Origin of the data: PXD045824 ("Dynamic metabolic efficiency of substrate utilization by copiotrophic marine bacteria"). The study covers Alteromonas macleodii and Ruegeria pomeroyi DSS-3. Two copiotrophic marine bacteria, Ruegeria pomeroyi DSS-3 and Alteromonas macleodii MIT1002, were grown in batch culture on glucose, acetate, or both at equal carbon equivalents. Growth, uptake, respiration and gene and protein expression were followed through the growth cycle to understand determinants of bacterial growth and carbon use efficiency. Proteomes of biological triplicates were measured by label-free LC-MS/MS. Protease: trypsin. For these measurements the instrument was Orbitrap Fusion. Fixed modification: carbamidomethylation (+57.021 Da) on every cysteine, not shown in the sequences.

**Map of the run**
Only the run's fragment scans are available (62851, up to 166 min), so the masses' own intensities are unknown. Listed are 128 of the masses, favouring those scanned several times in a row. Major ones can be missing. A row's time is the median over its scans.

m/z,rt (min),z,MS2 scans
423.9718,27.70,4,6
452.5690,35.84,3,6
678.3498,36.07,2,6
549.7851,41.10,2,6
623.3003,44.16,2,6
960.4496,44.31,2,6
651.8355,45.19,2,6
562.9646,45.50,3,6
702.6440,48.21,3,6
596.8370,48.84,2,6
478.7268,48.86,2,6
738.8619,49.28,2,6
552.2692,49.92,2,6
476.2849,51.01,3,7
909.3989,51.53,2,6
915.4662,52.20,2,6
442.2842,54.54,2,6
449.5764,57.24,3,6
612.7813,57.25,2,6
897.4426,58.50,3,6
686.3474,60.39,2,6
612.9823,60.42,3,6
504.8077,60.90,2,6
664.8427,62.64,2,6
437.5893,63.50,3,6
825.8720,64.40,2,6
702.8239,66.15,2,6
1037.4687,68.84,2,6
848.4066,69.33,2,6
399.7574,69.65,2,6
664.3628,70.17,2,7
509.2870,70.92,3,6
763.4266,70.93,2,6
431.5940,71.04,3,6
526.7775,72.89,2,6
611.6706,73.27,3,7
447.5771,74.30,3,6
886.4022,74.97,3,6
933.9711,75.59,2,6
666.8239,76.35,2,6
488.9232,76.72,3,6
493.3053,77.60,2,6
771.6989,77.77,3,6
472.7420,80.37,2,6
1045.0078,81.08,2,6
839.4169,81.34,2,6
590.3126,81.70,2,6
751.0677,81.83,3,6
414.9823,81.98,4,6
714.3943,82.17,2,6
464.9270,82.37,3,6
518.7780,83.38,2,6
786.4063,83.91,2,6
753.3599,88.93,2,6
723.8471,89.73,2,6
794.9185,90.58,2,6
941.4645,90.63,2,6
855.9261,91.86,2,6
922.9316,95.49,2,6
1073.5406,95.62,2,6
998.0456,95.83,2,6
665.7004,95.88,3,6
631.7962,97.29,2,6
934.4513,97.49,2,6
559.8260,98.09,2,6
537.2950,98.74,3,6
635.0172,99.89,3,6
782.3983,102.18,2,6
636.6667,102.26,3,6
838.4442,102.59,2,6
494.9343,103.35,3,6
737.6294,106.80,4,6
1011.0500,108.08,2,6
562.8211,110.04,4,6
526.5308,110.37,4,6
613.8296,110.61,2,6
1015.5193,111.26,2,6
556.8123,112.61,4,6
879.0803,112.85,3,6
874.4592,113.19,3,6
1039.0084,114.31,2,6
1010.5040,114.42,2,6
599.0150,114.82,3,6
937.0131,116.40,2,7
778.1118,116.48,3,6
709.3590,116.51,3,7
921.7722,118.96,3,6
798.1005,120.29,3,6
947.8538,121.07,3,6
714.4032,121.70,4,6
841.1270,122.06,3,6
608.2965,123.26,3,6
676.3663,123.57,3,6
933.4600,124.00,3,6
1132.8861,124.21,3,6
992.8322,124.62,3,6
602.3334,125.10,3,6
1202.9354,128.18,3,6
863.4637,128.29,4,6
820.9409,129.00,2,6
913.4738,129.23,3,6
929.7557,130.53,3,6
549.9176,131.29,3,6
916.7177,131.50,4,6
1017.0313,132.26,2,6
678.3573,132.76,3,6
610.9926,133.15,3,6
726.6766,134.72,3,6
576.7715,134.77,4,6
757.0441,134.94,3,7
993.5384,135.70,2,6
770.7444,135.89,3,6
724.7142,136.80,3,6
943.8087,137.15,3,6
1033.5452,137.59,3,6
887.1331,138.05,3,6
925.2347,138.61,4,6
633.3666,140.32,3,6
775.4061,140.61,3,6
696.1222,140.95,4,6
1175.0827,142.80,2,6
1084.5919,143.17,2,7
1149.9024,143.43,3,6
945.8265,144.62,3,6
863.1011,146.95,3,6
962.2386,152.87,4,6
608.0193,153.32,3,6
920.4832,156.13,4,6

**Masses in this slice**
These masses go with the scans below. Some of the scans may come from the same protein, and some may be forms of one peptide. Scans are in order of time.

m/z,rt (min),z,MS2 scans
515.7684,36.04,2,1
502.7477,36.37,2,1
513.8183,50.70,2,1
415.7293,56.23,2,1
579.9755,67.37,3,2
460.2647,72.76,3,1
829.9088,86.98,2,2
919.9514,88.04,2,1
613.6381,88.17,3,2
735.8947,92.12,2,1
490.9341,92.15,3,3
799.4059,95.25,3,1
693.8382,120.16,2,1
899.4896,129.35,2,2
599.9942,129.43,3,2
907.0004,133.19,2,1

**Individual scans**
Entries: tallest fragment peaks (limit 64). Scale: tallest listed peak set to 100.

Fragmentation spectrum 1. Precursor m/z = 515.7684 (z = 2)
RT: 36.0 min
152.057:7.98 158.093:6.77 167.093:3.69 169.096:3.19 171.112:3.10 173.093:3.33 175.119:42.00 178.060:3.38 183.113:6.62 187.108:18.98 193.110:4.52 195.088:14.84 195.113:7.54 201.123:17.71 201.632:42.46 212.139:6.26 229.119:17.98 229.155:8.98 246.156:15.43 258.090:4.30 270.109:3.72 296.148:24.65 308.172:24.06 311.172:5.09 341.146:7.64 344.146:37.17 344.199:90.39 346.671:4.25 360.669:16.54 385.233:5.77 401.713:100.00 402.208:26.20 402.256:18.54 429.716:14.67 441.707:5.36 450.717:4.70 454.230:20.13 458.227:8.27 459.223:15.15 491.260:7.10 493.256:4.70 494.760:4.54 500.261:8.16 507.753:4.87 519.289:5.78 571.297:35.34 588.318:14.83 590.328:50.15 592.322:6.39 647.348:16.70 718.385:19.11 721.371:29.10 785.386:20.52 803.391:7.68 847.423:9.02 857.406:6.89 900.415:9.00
Likeliest peptide: LDDVADRAR
Conf.: 99%
Source protein: 4-hydroxy-tetrahydrodipicolinate reductase (dapB, Q5LLT7)
Interpreted peaks: 158.093 y1-NH3, 175.119 y1, 201.123 a2, 229.119 b2, 246.156 y2, 344.146 b3, 344.199 y6++, 385.233 y3-NH3, 401.713 y7++, 402.256 y3, 450.717 y8-NH3++, 459.223 y8++, 500.261 y4-NH3, 571.297 y5-NH3, 588.318 y5, 785.386 b7, 900.415 y8-NH3
Likely also present: IGHMAGSVTR (2+, m/z 514.77): 171.112 b2, 308.172 b3, 519.289 y5, 590.328 y6, 721.371 y7

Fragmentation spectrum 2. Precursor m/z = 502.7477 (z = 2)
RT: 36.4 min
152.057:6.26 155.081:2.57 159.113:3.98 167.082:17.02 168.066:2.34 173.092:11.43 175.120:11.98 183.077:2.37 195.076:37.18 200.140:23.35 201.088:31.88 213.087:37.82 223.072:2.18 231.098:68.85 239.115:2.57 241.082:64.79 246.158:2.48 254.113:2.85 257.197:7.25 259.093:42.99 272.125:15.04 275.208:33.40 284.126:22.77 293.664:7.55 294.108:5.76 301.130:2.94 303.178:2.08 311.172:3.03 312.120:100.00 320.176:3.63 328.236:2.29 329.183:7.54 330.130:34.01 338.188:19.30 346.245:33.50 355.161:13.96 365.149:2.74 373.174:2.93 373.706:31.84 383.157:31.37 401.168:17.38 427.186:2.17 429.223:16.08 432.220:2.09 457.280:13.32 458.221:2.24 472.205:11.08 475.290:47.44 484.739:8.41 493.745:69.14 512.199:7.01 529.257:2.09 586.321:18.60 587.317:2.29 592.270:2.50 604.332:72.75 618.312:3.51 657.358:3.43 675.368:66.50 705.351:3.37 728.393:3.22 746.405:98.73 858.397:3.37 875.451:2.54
Likeliest peptide: not identified

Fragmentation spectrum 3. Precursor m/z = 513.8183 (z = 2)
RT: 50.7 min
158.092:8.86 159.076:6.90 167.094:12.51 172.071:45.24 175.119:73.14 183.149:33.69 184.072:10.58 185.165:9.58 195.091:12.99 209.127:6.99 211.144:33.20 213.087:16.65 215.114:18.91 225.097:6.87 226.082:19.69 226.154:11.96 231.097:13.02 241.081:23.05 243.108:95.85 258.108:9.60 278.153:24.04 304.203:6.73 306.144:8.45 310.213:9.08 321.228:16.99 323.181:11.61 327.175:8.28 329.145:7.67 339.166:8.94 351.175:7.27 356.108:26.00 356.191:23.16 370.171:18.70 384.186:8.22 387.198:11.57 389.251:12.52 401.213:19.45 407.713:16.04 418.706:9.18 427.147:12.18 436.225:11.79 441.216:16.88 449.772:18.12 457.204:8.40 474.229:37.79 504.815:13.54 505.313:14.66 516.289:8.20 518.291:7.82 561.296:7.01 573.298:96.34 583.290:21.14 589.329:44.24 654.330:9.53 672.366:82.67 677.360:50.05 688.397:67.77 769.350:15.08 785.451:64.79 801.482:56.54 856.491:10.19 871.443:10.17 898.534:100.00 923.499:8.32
Likeliest peptide: KPLVAETLR
Conf.: 99%
Source protein: YicC family protein (SPO1944, Q5LS26)
Interpreted peaks: 158.092 y1-NH3, 175.119 y1, 209.127 b2-NH3, 211.144 b4-NH3++, 226.154 b2, 310.213 internal PLV, 321.228 b3-H2O, 389.251 y3, 449.772 y8++, 504.815 prec-H2O++, 505.313 prec-H2O++ isotope, 518.291 y4, 589.329 y5, 688.397 y6, 801.482 y7, 898.534 y8
Likely also present: NGALVVSPDR (2+, m/z 514.28): 172.071 b2, 243.108 b3, 356.191 b4, 387.198 y3, 474.229 y4, 573.298 y5, 672.366 y6, 785.451 y7, 856.491 y8

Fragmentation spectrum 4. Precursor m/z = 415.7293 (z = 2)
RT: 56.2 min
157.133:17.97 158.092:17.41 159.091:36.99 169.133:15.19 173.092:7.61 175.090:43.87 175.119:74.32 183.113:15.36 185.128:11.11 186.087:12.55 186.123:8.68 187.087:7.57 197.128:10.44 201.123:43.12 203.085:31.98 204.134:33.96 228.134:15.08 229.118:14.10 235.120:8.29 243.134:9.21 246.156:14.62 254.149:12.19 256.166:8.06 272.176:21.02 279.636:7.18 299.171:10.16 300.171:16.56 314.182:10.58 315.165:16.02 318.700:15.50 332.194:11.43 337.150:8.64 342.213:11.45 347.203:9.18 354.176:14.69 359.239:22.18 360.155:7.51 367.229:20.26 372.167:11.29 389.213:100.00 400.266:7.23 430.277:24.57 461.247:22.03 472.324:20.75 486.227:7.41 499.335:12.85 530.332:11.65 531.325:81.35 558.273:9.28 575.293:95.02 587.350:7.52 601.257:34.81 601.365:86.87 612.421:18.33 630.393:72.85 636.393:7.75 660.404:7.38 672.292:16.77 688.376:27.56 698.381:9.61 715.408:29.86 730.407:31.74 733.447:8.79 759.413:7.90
Likeliest peptide: AALWGQGK
Conf.: 99%
Source protein: 4-hydroxy-tetrahydrodipicolinate reductase (dapB, Q5LLT7)
Interpreted peaks: 159.091 immonium W, 186.123 y2-H2O, 204.134 y2, 256.166 b3, 279.636 y5-NH3++, 314.182 y3-H2O, 315.165 y3-NH3, 332.194 y3, 372.167 internal WGQ, 389.213 y4, 575.293 y5, 688.376 y6, 759.413 y7
Likely also present: DRVDDALNATR (3+, m/z 415.88): 175.119 y1, 347.203 y3, 461.247 y4, 486.227 b4, 601.257 b5, 672.292 b6

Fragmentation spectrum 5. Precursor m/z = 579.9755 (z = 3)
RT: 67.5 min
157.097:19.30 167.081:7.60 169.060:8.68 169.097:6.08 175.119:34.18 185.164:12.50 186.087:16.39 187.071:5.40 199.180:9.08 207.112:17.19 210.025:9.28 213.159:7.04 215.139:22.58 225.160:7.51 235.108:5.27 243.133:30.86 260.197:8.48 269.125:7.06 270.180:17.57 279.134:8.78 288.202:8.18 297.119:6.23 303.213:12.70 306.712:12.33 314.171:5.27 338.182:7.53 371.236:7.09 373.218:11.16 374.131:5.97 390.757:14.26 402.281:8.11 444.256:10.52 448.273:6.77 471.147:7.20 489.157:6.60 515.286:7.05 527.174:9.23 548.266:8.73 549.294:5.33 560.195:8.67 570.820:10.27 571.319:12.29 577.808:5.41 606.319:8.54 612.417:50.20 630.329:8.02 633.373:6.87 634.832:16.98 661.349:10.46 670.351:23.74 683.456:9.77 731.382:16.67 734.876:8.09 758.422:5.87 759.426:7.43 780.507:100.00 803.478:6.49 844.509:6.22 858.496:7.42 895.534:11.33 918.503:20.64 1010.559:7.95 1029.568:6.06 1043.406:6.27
Likeliest peptide: GVLEAGGGSDDPAPLVKR
Conf.: 99%
Source protein: YicC family protein (SPO1944, Q5LS26)
Interpreted peaks: 157.097 b2, 169.097 internal PA, 175.119 y1, 185.164 internal VL-CO, 186.087 internal AGG, 213.159 internal VL, 215.139 internal LE-CO, 243.133 internal LE, 270.180 b3, 303.213 y2, 306.712 y5++, 314.171 internal LEA, 390.757 y7++, 402.281 y3, 448.273 y8++, 549.294 y10++, 577.808 y11++, 606.319 y12++, 612.417 y5, 634.832 y13++, 661.349 y14-H2O++, 670.351 y14++, 683.456 y6, 734.876 y15++, 780.507 y7, 895.534 y8, 1010.559 y9

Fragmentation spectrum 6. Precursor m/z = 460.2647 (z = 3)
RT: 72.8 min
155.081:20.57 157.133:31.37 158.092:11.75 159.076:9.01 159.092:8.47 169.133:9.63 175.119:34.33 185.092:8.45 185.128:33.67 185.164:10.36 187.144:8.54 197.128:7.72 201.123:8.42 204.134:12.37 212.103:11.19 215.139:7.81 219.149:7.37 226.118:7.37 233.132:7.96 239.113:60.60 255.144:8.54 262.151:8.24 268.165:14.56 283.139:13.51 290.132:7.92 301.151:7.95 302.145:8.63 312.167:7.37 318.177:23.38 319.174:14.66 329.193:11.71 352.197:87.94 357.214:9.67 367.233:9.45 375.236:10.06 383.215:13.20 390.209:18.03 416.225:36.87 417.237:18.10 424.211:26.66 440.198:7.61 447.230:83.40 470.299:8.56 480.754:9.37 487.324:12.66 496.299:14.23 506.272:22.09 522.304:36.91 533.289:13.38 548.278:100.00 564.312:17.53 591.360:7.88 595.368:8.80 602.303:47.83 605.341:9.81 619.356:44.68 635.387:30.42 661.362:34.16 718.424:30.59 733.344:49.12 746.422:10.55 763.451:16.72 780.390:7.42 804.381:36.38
Likeliest peptide: THIPGIVITGASGR
Conf.: 99%
Source protein: 4-hydroxy-tetrahydrodipicolinate reductase (dapB, Q5LLT7)
Interpreted peaks: 158.092 y1-NH3, 159.076 internal TG, 175.119 y1, 187.144 internal IT-CO, 197.128 internal IT-H2O, 215.139 internal IT, 239.113 b2, 268.165 internal IPG, 302.145 y3-NH3, 319.174 y3, 352.197 b3, 367.233 internal PGIV, 390.209 y4, 447.230 y5, 506.272 b5, 548.278 y6, 591.360 a6, 619.356 b6, 661.362 y7, 718.424 b7
Likely also present: GPQIFLSR (2+, m/z 459.26): 155.081 b2, 262.151 y2, 283.139 b3, 375.236 y3, 522.304 y4, 635.387 y5

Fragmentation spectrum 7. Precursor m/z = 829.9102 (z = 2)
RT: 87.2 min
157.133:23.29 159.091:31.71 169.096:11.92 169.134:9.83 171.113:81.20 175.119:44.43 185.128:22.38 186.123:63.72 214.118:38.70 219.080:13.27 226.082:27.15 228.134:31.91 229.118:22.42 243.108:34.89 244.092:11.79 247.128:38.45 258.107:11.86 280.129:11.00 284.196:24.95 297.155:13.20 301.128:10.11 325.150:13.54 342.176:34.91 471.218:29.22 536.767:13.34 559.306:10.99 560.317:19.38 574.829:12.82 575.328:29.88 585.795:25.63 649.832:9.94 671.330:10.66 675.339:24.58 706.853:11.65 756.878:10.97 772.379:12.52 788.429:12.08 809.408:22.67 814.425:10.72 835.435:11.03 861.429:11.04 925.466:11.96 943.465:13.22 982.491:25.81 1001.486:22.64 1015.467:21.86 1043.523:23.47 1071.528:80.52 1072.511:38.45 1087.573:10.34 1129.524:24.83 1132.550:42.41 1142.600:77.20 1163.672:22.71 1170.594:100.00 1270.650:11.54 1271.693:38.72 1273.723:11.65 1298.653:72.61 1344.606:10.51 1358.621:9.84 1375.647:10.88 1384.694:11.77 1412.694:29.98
Likeliest peptide: AVIDQMREQVQNVE
Conf.: 99%
Source protein: YicC family protein (SPO1944, Q5LS26)
Interpreted peaks: 171.113 b2, 229.118 y2-H2O, 247.128 y2, 284.196 b3, 342.176 internal VQN, 471.218 y4-H2O, 585.795 b10++, 649.832 b11++, 706.853 b12++, 814.425 b7, 925.466 b8-H2O, 943.465 b8, 1001.486 y8, 1043.523 a9, 1071.528 b9, 1132.550 y9, 1142.600 a10, 1170.594 b10, 1270.650 a11, 1298.653 b11, 1358.621 y11-NH3, 1375.647 y11, 1384.694 a12, 1412.694 b12

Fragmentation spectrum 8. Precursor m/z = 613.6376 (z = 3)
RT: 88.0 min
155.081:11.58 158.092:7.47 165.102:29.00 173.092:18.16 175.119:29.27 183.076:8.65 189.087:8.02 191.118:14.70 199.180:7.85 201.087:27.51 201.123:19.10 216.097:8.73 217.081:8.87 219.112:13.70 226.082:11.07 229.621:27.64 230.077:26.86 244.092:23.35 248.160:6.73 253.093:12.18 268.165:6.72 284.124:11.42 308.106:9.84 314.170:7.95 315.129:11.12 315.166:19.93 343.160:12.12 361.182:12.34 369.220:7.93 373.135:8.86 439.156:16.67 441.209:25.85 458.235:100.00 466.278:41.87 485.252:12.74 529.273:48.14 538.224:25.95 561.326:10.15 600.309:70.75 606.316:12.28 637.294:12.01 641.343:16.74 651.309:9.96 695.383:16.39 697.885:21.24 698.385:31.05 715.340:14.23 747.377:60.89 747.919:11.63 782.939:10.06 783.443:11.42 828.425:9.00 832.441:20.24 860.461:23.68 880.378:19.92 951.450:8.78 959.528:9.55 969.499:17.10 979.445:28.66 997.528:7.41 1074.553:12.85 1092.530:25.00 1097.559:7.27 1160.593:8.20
Likeliest peptide: GGDIVGEHDVLFAAPGER
Conf.: 99%
Source protein: 4-hydroxy-tetrahydrodipicolinate reductase (dapB, Q5LLT7)
Interpreted peaks: 155.081 internal PG, 158.092 y1-NH3, 175.119 y1, 191.118 internal FA-CO, 219.112 internal FA, 229.621 y4++, 230.077 b3, 253.093 internal HD, 284.124 internal PGE, 315.166 a4, 343.160 b4, 361.182 y3, 439.156 internal GEHD, 441.209 y4-NH3, 458.235 y4, 529.273 y5, 600.309 y6, 606.316 y11++, 747.377 y7, 860.461 y8, 880.378 b9, 951.450 a10, 959.528 y9, 979.445 b10, 1074.553 y10, 1092.530 b11
Likely also present: FCNEEYDALHAELTK (3+, m/z 613.94): 248.160 y2, 308.106 b2, 561.326 y5, 698.385 y6, 997.528 y9, 1160.593 y10

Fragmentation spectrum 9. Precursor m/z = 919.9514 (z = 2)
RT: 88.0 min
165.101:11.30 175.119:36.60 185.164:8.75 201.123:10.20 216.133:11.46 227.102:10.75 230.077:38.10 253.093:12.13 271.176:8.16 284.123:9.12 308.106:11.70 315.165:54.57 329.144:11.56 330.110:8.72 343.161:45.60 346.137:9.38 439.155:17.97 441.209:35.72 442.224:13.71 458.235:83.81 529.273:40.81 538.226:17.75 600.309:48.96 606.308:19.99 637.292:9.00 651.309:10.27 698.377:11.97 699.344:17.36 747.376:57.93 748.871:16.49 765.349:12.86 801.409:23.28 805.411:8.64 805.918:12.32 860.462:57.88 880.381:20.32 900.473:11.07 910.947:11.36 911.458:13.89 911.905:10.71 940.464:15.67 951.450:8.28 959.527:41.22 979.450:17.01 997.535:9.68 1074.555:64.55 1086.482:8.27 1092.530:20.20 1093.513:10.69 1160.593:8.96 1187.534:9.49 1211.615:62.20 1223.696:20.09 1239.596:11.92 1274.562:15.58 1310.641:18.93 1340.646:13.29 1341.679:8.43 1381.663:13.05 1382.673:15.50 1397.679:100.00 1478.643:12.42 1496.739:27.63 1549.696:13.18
Same neutral mass as scan 8, at another charge and at about the same time. The peaks in common include scan 8's y4, y5, y6, y7, y8, y9, y10 and y11++.
Likeliest peptide: GGDIVGEHDVLFAAPGER
Conf.: 99%
Source protein: 4-hydroxy-tetrahydrodipicolinate reductase (dapB, Q5LLT7)
Interpreted peaks: 175.119 y1, 230.077 b3, 253.093 internal HD, 284.123 internal PGE, 315.165 a4, 343.161 b4, 439.155 internal GEHD, 441.209 y4-NH3, 442.224 b5, 458.235 y4, 529.273 y5, 600.309 y6, 606.308 y11++, 699.344 y13++, 747.376 y7, 748.871 y14++, 765.349 b8, 805.411 y15++, 805.918 y15++ isotope, 860.462 y8, 880.381 b9, 910.947 prec-H2O++, 951.450 a10, 959.527 y9, 979.450 b10, 1074.555 y10, 1092.530 b11, 1211.615 y11, 1239.596 b12, 1310.641 b13, 1340.646 y12, 1381.663 b14, 1382.673 b14 isotope, 1397.679 y13, 1496.739 y14

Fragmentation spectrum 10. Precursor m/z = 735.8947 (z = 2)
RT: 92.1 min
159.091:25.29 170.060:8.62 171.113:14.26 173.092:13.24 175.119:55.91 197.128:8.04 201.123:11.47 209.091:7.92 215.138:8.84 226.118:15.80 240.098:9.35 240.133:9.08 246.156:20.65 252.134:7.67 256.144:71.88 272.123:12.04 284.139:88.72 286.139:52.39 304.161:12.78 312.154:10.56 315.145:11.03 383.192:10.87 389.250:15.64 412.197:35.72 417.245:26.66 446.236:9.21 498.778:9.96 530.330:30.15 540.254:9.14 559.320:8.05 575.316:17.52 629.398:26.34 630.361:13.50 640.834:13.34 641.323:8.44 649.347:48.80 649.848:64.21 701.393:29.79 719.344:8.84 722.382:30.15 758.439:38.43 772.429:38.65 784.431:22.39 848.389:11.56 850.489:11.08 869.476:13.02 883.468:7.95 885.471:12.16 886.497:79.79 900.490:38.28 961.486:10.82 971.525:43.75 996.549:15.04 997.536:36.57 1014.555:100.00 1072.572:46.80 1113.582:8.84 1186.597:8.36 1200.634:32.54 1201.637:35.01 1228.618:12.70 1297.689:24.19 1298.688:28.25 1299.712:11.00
Likeliest peptide: VADLTAQAAALAEAR
Conf.: 90%
Source protein: YicC family protein (SPO1944, Q5LS26)
Interpreted peaks: 171.113 b2, 175.119 y1, 246.156 y2, 272.123 internal AEA, 286.139 b3, 446.236 y4, 559.320 y5, 630.361 y6, 701.393 y7, 772.429 y8, 883.468 y9-NH3, 900.490 y9, 971.525 y10, 1072.572 y11
Likely also present: ATPWQQEVILER (2+, m/z 735.39): 173.092 b2, 304.161 y2, 417.245 y3, 530.330 y4, 629.398 y5, 758.439 y6, 886.497 y7, 1014.555 y8, 1200.634 y9, 1297.689 y10

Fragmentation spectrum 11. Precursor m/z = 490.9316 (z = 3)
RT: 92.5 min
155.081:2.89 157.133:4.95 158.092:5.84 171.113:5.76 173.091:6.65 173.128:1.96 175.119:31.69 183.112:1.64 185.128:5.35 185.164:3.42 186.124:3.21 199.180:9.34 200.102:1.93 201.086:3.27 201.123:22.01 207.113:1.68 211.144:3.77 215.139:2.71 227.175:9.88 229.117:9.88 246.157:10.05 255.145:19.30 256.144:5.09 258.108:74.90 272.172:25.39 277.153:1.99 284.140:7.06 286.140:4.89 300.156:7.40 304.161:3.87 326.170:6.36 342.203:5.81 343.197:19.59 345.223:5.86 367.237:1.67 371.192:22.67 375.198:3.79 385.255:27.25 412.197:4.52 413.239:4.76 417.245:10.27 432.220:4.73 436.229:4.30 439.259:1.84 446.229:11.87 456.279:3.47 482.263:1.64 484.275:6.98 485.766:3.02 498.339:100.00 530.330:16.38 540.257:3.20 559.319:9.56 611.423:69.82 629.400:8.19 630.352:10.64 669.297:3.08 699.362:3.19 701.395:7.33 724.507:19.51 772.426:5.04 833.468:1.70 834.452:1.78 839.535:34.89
The same neutral mass as scan 10, in a different charge state and at about the same time. Shared peaks include that scan's b3, y1, y2, y4, y5, y6, y7 and y8.
Likeliest peptide: VADLTAQAAALAEAR
Conf.: 90%
Source protein: YicC family protein (SPO1944, Q5LS26)
Interpreted peaks: 158.092 y1-NH3, 171.113 b2, 175.119 y1, 246.157 y2, 286.140 b3, 375.198 y3, 446.229 y4, 482.263 b5-H2O, 559.319 y5, 630.352 y6, 699.362 b7, 701.395 y7, 772.426 y8
Likely also present: AADLILIPR (2+, m/z 491.31): 258.108 b3, 272.172 y2, 371.192 b4, 385.255 y3, 484.275 b5, 498.339 y4, 611.423 y5, 724.507 y6, 839.535 y7

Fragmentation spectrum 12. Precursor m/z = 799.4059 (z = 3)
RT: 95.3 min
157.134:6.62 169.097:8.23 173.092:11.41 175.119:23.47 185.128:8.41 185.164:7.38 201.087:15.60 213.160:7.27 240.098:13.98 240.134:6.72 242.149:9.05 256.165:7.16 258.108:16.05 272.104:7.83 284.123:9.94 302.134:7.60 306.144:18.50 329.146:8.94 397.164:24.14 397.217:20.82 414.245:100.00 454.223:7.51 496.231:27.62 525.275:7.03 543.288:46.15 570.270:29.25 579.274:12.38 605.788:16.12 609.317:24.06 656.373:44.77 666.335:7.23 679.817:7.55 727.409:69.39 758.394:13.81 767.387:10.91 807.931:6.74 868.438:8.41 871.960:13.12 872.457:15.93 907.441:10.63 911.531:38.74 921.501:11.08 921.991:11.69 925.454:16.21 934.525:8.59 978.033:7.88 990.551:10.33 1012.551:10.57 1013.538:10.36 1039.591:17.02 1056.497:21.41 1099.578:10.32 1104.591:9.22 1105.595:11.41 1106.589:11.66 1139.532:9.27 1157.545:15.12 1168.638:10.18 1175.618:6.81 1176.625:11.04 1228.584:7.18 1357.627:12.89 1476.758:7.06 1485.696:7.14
Likeliest peptide: CVHVIGTTGMTAEQIAALEPAAR
Conf.: 99%
Source protein: 4-hydroxy-tetrahydrodipicolinate reductase (dapB, Q5LLT7)
Interpreted peaks: 157.134 internal IA-CO, 169.097 internal PA, 173.092 internal TA, 175.119 y1, 185.128 internal IA, 185.164 internal VI-CO, 201.087 internal AE, 213.160 internal VI, 240.098 internal EQ-H2O, 240.134 internal PAA, 242.149 internal QI, 256.165 internal IAA, 258.108 internal EQ, 284.123 internal TAE-H2O, 302.134 internal TAE, 329.146 internal AEQ, 397.164 b3, 397.217 y4-NH3, 414.245 y4, 454.223 b9-H2O++, 496.231 b4, 525.275 y5-H2O, 543.288 y5, 570.270 b11-H2O++, 579.274 b11++, 605.788 b12-H2O++, 609.317 b5, 656.373 y6, 666.335 b6, 727.409 y7, 767.387 b7, 868.438 b8, 907.441 b9-H2O, 911.531 y9, 925.454 b9, 1039.591 y10, 1056.497 b10, 1139.532 b11-H2O, 1157.545 b11, 1168.638 y11, 1228.584 b12, 1357.627 b13

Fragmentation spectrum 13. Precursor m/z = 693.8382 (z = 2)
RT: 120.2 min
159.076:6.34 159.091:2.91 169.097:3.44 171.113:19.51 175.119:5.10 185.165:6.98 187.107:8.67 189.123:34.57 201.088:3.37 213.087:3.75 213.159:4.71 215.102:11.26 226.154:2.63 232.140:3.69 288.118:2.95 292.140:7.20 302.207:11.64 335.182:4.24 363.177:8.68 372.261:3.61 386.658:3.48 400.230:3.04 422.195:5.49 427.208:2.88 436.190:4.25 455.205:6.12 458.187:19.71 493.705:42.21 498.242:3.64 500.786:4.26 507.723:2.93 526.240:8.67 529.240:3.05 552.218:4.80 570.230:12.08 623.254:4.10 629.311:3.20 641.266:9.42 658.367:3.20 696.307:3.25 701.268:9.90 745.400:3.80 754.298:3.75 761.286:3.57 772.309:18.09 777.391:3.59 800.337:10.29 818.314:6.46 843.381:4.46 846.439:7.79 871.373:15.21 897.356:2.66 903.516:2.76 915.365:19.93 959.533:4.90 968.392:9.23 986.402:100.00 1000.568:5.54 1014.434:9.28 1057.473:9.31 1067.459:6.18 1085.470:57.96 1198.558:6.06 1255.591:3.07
Likeliest peptide: APGHYDMVDVLGL
Conf.: 99%
Source protein: 4-hydroxy-tetrahydrodipicolinate reductase (dapB, Q5LLT7)
Interpreted peaks: 169.097 b2, 171.113 y2-H2O, 185.165 internal VL-CO, 187.107 internal VD-CO, 189.123 y2, 213.159 internal VL, 215.102 internal VD, 292.140 internal PGH, 302.207 y3, 335.182 a4, 363.177 b4, 386.658 b7++, 436.190 b8++, 455.205 internal PGHY, 493.705 b9++, 498.242 a5, 526.240 b5, 570.230 internal PGHYD, 623.254 b6-H2O, 641.266 b6, 701.268 internal PGHYDM, 754.298 b7-H2O, 772.309 b7, 843.381 a8, 871.373 b8, 968.392 b9-H2O, 986.402 b9, 1057.473 a10, 1067.459 b10-H2O, 1085.470 b10, 1198.558 b11

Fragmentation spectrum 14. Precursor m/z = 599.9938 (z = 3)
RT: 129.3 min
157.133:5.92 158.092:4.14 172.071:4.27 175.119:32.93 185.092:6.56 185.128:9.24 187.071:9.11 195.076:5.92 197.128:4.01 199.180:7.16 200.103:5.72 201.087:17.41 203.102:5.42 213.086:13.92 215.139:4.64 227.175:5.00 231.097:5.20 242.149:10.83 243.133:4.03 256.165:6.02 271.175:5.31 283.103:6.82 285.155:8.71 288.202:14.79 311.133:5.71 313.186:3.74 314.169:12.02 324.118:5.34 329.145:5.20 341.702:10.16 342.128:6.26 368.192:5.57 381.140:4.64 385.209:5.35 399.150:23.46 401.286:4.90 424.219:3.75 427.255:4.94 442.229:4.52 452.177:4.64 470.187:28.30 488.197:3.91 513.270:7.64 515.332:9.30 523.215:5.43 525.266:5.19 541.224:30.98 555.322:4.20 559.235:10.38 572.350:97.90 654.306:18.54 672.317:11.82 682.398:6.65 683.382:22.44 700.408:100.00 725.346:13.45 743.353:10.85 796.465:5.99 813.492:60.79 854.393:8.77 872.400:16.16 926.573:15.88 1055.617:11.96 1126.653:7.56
Likeliest peptide: ETEGAALAEILQGNLIR
Conf.: 99%
Source protein: YicC family protein (SPO1944, Q5LS26)
Interpreted peaks: 157.133 internal AL-CO, 158.092 y1-NH3, 172.071 internal GN, 175.119 y1, 185.128 internal AL, 187.071 internal EG, 199.180 internal IL-CO, 200.103 internal GAA, 201.087 internal AE, 203.102 a2, 213.086 b2-H2O, 215.139 internal EI-CO, 227.175 internal IL, 231.097 b2, 242.149 internal LQ, 243.133 internal EI, 256.165 internal AAL, 271.175 y2-NH3, 285.155 internal GNL, 288.202 y2, 313.186 internal GAAL, 314.169 internal LAE, 329.145 internal EGAA, 342.128 b3-H2O, 385.209 internal ALAE, 399.150 b4-H2O, 401.286 y3, 427.255 internal LAEI, 470.187 b5-H2O, 488.197 b5, 515.332 y4, 541.224 b6-H2O, 555.322 y5-NH3, 559.235 b6, 572.350 y5, 654.306 b7-H2O, 672.317 b7, 682.398 y13-H2O++, 683.382 y6-NH3, 700.408 y6, 725.346 b8-H2O, 743.353 b8, 796.465 y7-NH3, 813.492 y7, 854.393 b9-H2O, 872.400 b9, 926.573 y8, 1055.617 y9, 1126.653 y10

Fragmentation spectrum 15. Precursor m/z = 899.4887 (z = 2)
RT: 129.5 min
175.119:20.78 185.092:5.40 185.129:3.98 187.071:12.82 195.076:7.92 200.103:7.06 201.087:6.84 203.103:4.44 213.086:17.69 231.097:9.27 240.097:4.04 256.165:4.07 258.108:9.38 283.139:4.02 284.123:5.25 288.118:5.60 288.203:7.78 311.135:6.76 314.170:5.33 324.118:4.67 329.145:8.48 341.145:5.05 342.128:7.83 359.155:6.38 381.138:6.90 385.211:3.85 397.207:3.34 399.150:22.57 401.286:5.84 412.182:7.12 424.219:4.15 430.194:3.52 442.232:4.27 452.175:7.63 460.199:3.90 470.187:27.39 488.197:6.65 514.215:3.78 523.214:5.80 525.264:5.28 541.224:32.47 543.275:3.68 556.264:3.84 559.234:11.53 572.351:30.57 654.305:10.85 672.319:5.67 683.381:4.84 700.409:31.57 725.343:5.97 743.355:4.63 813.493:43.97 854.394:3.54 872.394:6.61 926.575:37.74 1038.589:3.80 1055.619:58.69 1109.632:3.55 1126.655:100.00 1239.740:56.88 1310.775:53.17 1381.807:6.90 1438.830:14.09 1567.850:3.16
The same neutral mass as scan 14, at another charge and at about the same time. Recurring here: that scan's y2, y3, y5, y6, y7, y8, y9 and y10.
Likeliest peptide: ETEGAALAEILQGNLIR
Conf.: 99%
Source protein: YicC family protein (SPO1944, Q5LS26)
Interpreted peaks: 175.119 y1, 185.129 internal AL, 187.071 internal EG, 200.103 internal GAA, 201.087 internal AE, 203.103 a2, 213.086 b2-H2O, 231.097 b2, 240.097 internal EGA-H2O, 256.165 internal AAL, 258.108 internal EGA, 288.118 internal TEG, 288.203 y2, 314.170 internal LAE, 329.145 internal EGAA, 342.128 b3-H2O, 359.155 internal TEGA, 399.150 b4-H2O, 401.286 y3, 460.199 a5, 470.187 b5-H2O, 488.197 b5, 541.224 b6-H2O, 559.234 b6, 572.351 y5, 654.305 b7-H2O, 672.319 b7, 683.381 y6-NH3, 700.409 y6, 725.343 b8-H2O, 743.355 b8, 813.493 y7, 854.394 b9-H2O, 872.394 b9, 926.575 y8, 1038.589 y9-NH3, 1055.619 y9, 1109.632 y10-NH3, 1126.655 y10, 1239.740 y11, 1310.775 y12, 1381.807 y13, 1438.830 y14

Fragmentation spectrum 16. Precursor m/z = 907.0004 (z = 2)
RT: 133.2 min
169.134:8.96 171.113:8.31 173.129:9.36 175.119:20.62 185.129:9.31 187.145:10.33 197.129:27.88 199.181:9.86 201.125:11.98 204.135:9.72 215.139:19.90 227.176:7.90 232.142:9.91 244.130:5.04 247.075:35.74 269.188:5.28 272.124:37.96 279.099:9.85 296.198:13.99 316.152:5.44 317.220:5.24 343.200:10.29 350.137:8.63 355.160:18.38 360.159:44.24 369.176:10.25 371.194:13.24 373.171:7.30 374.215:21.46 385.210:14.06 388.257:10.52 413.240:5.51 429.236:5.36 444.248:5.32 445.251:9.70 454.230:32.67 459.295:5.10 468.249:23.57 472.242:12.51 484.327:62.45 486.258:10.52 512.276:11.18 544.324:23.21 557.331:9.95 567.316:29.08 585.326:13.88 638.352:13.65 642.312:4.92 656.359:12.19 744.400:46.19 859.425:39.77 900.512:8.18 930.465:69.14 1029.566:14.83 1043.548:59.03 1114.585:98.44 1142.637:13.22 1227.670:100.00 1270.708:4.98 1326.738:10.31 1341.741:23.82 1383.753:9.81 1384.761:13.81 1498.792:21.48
Likeliest peptide: unidentified
Several fragments fit a peptide of similar m/z: ITVDGVIALADAEAVAAGR (2+, m/z 906.50): 175.119 y1, 215.139 b2, 232.142 y2, 374.215 y4, 429.236 b4, 486.258 b5, 544.324 y6, 585.326 b6, 744.400 y8, 859.425 y9, 930.465 y10, 1043.548 y11, 1114.585 y12, 1227.670 y13, 1326.738 y14, 1383.753 y15, 1498.792 y16

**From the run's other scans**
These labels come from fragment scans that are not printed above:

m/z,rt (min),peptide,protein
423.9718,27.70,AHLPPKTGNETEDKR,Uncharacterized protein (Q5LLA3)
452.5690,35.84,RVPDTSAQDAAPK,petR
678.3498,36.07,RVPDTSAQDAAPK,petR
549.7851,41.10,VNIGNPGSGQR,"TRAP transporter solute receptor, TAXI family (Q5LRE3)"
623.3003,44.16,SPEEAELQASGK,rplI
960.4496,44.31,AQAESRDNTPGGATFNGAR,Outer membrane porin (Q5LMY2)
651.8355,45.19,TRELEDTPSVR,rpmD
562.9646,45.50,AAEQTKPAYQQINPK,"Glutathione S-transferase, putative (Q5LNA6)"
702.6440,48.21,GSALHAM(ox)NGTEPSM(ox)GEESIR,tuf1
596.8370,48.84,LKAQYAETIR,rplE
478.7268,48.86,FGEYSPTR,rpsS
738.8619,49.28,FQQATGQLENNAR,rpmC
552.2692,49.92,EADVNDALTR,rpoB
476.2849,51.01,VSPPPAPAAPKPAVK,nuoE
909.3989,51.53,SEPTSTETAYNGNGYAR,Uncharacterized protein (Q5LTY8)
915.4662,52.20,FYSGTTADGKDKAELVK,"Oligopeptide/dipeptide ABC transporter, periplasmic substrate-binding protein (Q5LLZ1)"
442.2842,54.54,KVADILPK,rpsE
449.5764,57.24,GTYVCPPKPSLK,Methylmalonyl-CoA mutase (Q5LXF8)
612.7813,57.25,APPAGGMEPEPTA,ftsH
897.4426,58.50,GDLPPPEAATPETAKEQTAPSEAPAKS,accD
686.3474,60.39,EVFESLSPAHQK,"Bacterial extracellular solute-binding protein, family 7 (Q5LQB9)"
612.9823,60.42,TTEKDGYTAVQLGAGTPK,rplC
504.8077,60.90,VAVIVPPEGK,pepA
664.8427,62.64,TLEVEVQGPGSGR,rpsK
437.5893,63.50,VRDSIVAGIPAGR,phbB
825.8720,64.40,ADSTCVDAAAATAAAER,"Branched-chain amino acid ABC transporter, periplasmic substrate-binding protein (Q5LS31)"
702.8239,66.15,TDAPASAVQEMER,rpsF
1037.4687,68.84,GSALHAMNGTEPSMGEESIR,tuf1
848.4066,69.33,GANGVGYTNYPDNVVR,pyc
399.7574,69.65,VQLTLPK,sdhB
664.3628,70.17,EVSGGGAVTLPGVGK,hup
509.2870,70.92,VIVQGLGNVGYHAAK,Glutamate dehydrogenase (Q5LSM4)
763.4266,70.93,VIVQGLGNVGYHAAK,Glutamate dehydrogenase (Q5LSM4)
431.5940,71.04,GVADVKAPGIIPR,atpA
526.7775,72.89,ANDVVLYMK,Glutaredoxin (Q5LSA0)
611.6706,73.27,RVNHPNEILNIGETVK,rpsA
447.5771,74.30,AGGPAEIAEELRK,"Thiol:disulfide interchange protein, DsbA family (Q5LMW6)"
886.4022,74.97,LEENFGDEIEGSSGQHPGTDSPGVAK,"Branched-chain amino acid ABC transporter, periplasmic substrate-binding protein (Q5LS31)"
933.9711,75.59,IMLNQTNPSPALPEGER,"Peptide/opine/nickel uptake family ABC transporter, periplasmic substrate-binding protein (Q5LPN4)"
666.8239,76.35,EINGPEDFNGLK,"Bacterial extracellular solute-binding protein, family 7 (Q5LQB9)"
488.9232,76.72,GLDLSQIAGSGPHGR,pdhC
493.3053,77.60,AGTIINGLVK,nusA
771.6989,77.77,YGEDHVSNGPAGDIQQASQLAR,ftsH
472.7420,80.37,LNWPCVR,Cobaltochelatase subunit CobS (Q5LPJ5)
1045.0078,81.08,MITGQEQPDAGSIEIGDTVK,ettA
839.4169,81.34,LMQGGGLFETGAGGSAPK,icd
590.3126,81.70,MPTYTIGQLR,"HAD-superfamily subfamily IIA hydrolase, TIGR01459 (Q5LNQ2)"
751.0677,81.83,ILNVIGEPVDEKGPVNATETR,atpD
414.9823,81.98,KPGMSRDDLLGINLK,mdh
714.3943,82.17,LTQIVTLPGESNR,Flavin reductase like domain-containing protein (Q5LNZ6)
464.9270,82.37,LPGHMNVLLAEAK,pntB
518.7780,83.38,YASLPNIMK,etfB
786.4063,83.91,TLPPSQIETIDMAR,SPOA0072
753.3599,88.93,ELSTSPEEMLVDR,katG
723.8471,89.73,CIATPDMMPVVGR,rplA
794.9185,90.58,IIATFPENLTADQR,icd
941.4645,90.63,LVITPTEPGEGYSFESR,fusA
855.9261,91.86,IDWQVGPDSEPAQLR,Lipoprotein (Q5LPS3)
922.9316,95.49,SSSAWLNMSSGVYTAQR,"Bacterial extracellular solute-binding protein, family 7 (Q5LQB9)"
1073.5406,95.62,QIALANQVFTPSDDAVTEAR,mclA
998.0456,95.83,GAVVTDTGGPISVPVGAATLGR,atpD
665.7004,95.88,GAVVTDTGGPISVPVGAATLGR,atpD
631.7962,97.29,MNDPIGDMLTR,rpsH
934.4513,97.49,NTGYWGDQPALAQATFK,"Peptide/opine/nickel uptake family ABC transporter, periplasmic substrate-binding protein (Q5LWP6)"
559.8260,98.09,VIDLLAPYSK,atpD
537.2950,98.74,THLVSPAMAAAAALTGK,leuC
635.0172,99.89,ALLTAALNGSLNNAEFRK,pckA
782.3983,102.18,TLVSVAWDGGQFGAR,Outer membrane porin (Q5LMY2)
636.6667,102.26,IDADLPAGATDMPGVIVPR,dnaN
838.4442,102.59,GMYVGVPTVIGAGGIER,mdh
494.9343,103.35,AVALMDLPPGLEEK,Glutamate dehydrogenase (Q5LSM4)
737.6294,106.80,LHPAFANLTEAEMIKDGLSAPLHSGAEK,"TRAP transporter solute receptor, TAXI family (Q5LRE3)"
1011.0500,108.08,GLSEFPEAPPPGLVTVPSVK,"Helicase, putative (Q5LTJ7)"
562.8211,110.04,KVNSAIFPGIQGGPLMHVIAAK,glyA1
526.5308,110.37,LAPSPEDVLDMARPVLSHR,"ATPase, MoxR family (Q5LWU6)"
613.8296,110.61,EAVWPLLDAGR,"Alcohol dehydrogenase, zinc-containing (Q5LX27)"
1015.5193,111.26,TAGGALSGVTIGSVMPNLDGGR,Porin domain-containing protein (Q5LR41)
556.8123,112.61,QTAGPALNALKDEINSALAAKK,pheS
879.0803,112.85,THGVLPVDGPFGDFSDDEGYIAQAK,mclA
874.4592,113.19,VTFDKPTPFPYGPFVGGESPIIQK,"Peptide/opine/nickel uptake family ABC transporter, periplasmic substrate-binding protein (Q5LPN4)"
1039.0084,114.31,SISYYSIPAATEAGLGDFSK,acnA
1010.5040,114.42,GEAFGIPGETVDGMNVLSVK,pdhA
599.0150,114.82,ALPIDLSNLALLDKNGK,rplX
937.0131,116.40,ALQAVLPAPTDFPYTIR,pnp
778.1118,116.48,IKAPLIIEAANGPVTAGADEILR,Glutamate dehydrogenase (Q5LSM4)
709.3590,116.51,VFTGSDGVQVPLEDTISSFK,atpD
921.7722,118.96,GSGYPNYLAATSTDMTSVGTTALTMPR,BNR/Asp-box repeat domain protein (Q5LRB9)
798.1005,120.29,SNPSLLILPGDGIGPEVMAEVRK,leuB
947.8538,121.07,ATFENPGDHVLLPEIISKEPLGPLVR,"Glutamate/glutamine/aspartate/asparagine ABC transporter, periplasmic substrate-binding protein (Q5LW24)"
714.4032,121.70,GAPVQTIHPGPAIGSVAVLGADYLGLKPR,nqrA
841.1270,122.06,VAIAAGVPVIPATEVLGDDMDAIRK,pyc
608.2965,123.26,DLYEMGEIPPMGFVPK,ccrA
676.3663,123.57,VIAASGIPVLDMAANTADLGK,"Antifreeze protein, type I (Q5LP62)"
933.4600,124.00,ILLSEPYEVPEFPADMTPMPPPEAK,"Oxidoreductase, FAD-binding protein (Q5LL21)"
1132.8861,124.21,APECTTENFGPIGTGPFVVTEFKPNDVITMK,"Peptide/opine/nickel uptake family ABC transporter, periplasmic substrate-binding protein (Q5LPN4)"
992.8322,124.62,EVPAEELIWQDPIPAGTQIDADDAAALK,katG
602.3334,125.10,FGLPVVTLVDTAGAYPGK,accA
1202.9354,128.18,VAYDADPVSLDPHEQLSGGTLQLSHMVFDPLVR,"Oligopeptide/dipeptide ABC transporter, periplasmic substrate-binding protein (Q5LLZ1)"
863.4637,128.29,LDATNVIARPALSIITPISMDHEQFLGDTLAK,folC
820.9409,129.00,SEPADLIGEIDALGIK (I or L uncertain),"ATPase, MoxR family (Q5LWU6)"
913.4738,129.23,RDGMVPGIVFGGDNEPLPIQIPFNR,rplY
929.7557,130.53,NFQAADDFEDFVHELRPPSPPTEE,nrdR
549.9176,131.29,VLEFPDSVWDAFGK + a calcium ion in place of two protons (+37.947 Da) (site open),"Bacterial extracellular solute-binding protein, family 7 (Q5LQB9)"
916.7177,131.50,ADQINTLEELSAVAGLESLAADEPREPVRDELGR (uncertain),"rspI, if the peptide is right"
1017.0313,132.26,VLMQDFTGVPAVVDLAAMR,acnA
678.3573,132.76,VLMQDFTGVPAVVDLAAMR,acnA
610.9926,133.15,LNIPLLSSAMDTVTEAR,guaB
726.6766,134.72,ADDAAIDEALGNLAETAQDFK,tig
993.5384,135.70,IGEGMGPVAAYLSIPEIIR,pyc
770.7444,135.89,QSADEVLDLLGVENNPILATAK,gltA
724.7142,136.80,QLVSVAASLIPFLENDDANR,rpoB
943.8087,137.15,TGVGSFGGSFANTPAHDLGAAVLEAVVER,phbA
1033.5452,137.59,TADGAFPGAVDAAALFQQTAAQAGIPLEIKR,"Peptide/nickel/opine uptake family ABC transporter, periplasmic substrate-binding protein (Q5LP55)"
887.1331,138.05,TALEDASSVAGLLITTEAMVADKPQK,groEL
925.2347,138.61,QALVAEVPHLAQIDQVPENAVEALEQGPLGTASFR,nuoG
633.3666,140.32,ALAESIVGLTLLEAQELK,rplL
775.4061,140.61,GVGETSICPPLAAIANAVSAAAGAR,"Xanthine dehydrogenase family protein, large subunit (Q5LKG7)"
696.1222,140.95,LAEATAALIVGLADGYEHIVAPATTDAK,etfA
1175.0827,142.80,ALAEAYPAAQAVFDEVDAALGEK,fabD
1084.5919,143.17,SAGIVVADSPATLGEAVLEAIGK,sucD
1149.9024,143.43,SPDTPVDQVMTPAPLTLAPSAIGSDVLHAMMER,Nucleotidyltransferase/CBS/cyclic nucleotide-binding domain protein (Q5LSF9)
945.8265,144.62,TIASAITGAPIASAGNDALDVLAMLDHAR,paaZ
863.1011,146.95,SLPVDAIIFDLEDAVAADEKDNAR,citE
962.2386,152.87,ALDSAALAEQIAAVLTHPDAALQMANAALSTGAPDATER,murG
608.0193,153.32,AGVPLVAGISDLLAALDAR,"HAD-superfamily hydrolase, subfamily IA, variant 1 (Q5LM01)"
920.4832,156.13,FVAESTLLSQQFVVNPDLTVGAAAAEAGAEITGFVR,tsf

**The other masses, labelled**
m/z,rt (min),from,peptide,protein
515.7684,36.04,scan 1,LDDVADRAR,dapB
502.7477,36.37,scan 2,no label,-
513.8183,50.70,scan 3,KPLVAETLR,YicC family protein (Q5LS26)
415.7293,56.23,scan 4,AALWGQGK,dapB
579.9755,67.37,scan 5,GVLEAGGGSDDPAPLVKR,YicC family protein (Q5LS26)
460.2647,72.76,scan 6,THIPGIVITGASGR,dapB
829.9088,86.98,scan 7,AVIDQMREQVQNVE,YicC family protein (Q5LS26)
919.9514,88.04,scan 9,GGDIVGEHDVLFAAPGER,dapB
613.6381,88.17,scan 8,GGDIVGEHDVLFAAPGER,dapB
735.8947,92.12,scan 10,VADLTAQAAALAEAR,YicC family protein (Q5LS26)
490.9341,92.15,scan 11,VADLTAQAAALAEAR,YicC family protein (Q5LS26)
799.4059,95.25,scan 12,CVHVIGTTGMTAEQIAALEPAAR,dapB
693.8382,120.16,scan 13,APGHYDMVDVLGL,dapB
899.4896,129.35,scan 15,ETEGAALAEILQGNLIR,YicC family protein (Q5LS26)
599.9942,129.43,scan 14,ETEGAALAEILQGNLIR,YicC family protein (Q5LS26)
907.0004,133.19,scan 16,no label,-
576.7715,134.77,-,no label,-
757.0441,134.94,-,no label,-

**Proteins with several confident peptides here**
- Scans 1, 4, 6, 8, 9, 12 and 13: 6 peptides of 4-hydroxy-tetrahydrodipicolinate reductase (dapB, Q5LLT7). These scans cover residues 2-15, 96-118, 185-193, 212-229 and 249-269 of its 269 residues.
- Scans 3, 5, 7, 10, 11, 14 and 15: 5 peptides of YicC family protein (SPO1944, Q5LS26). These scans cover residues 118-135, 152-192 and 283-296 of its 296 residues.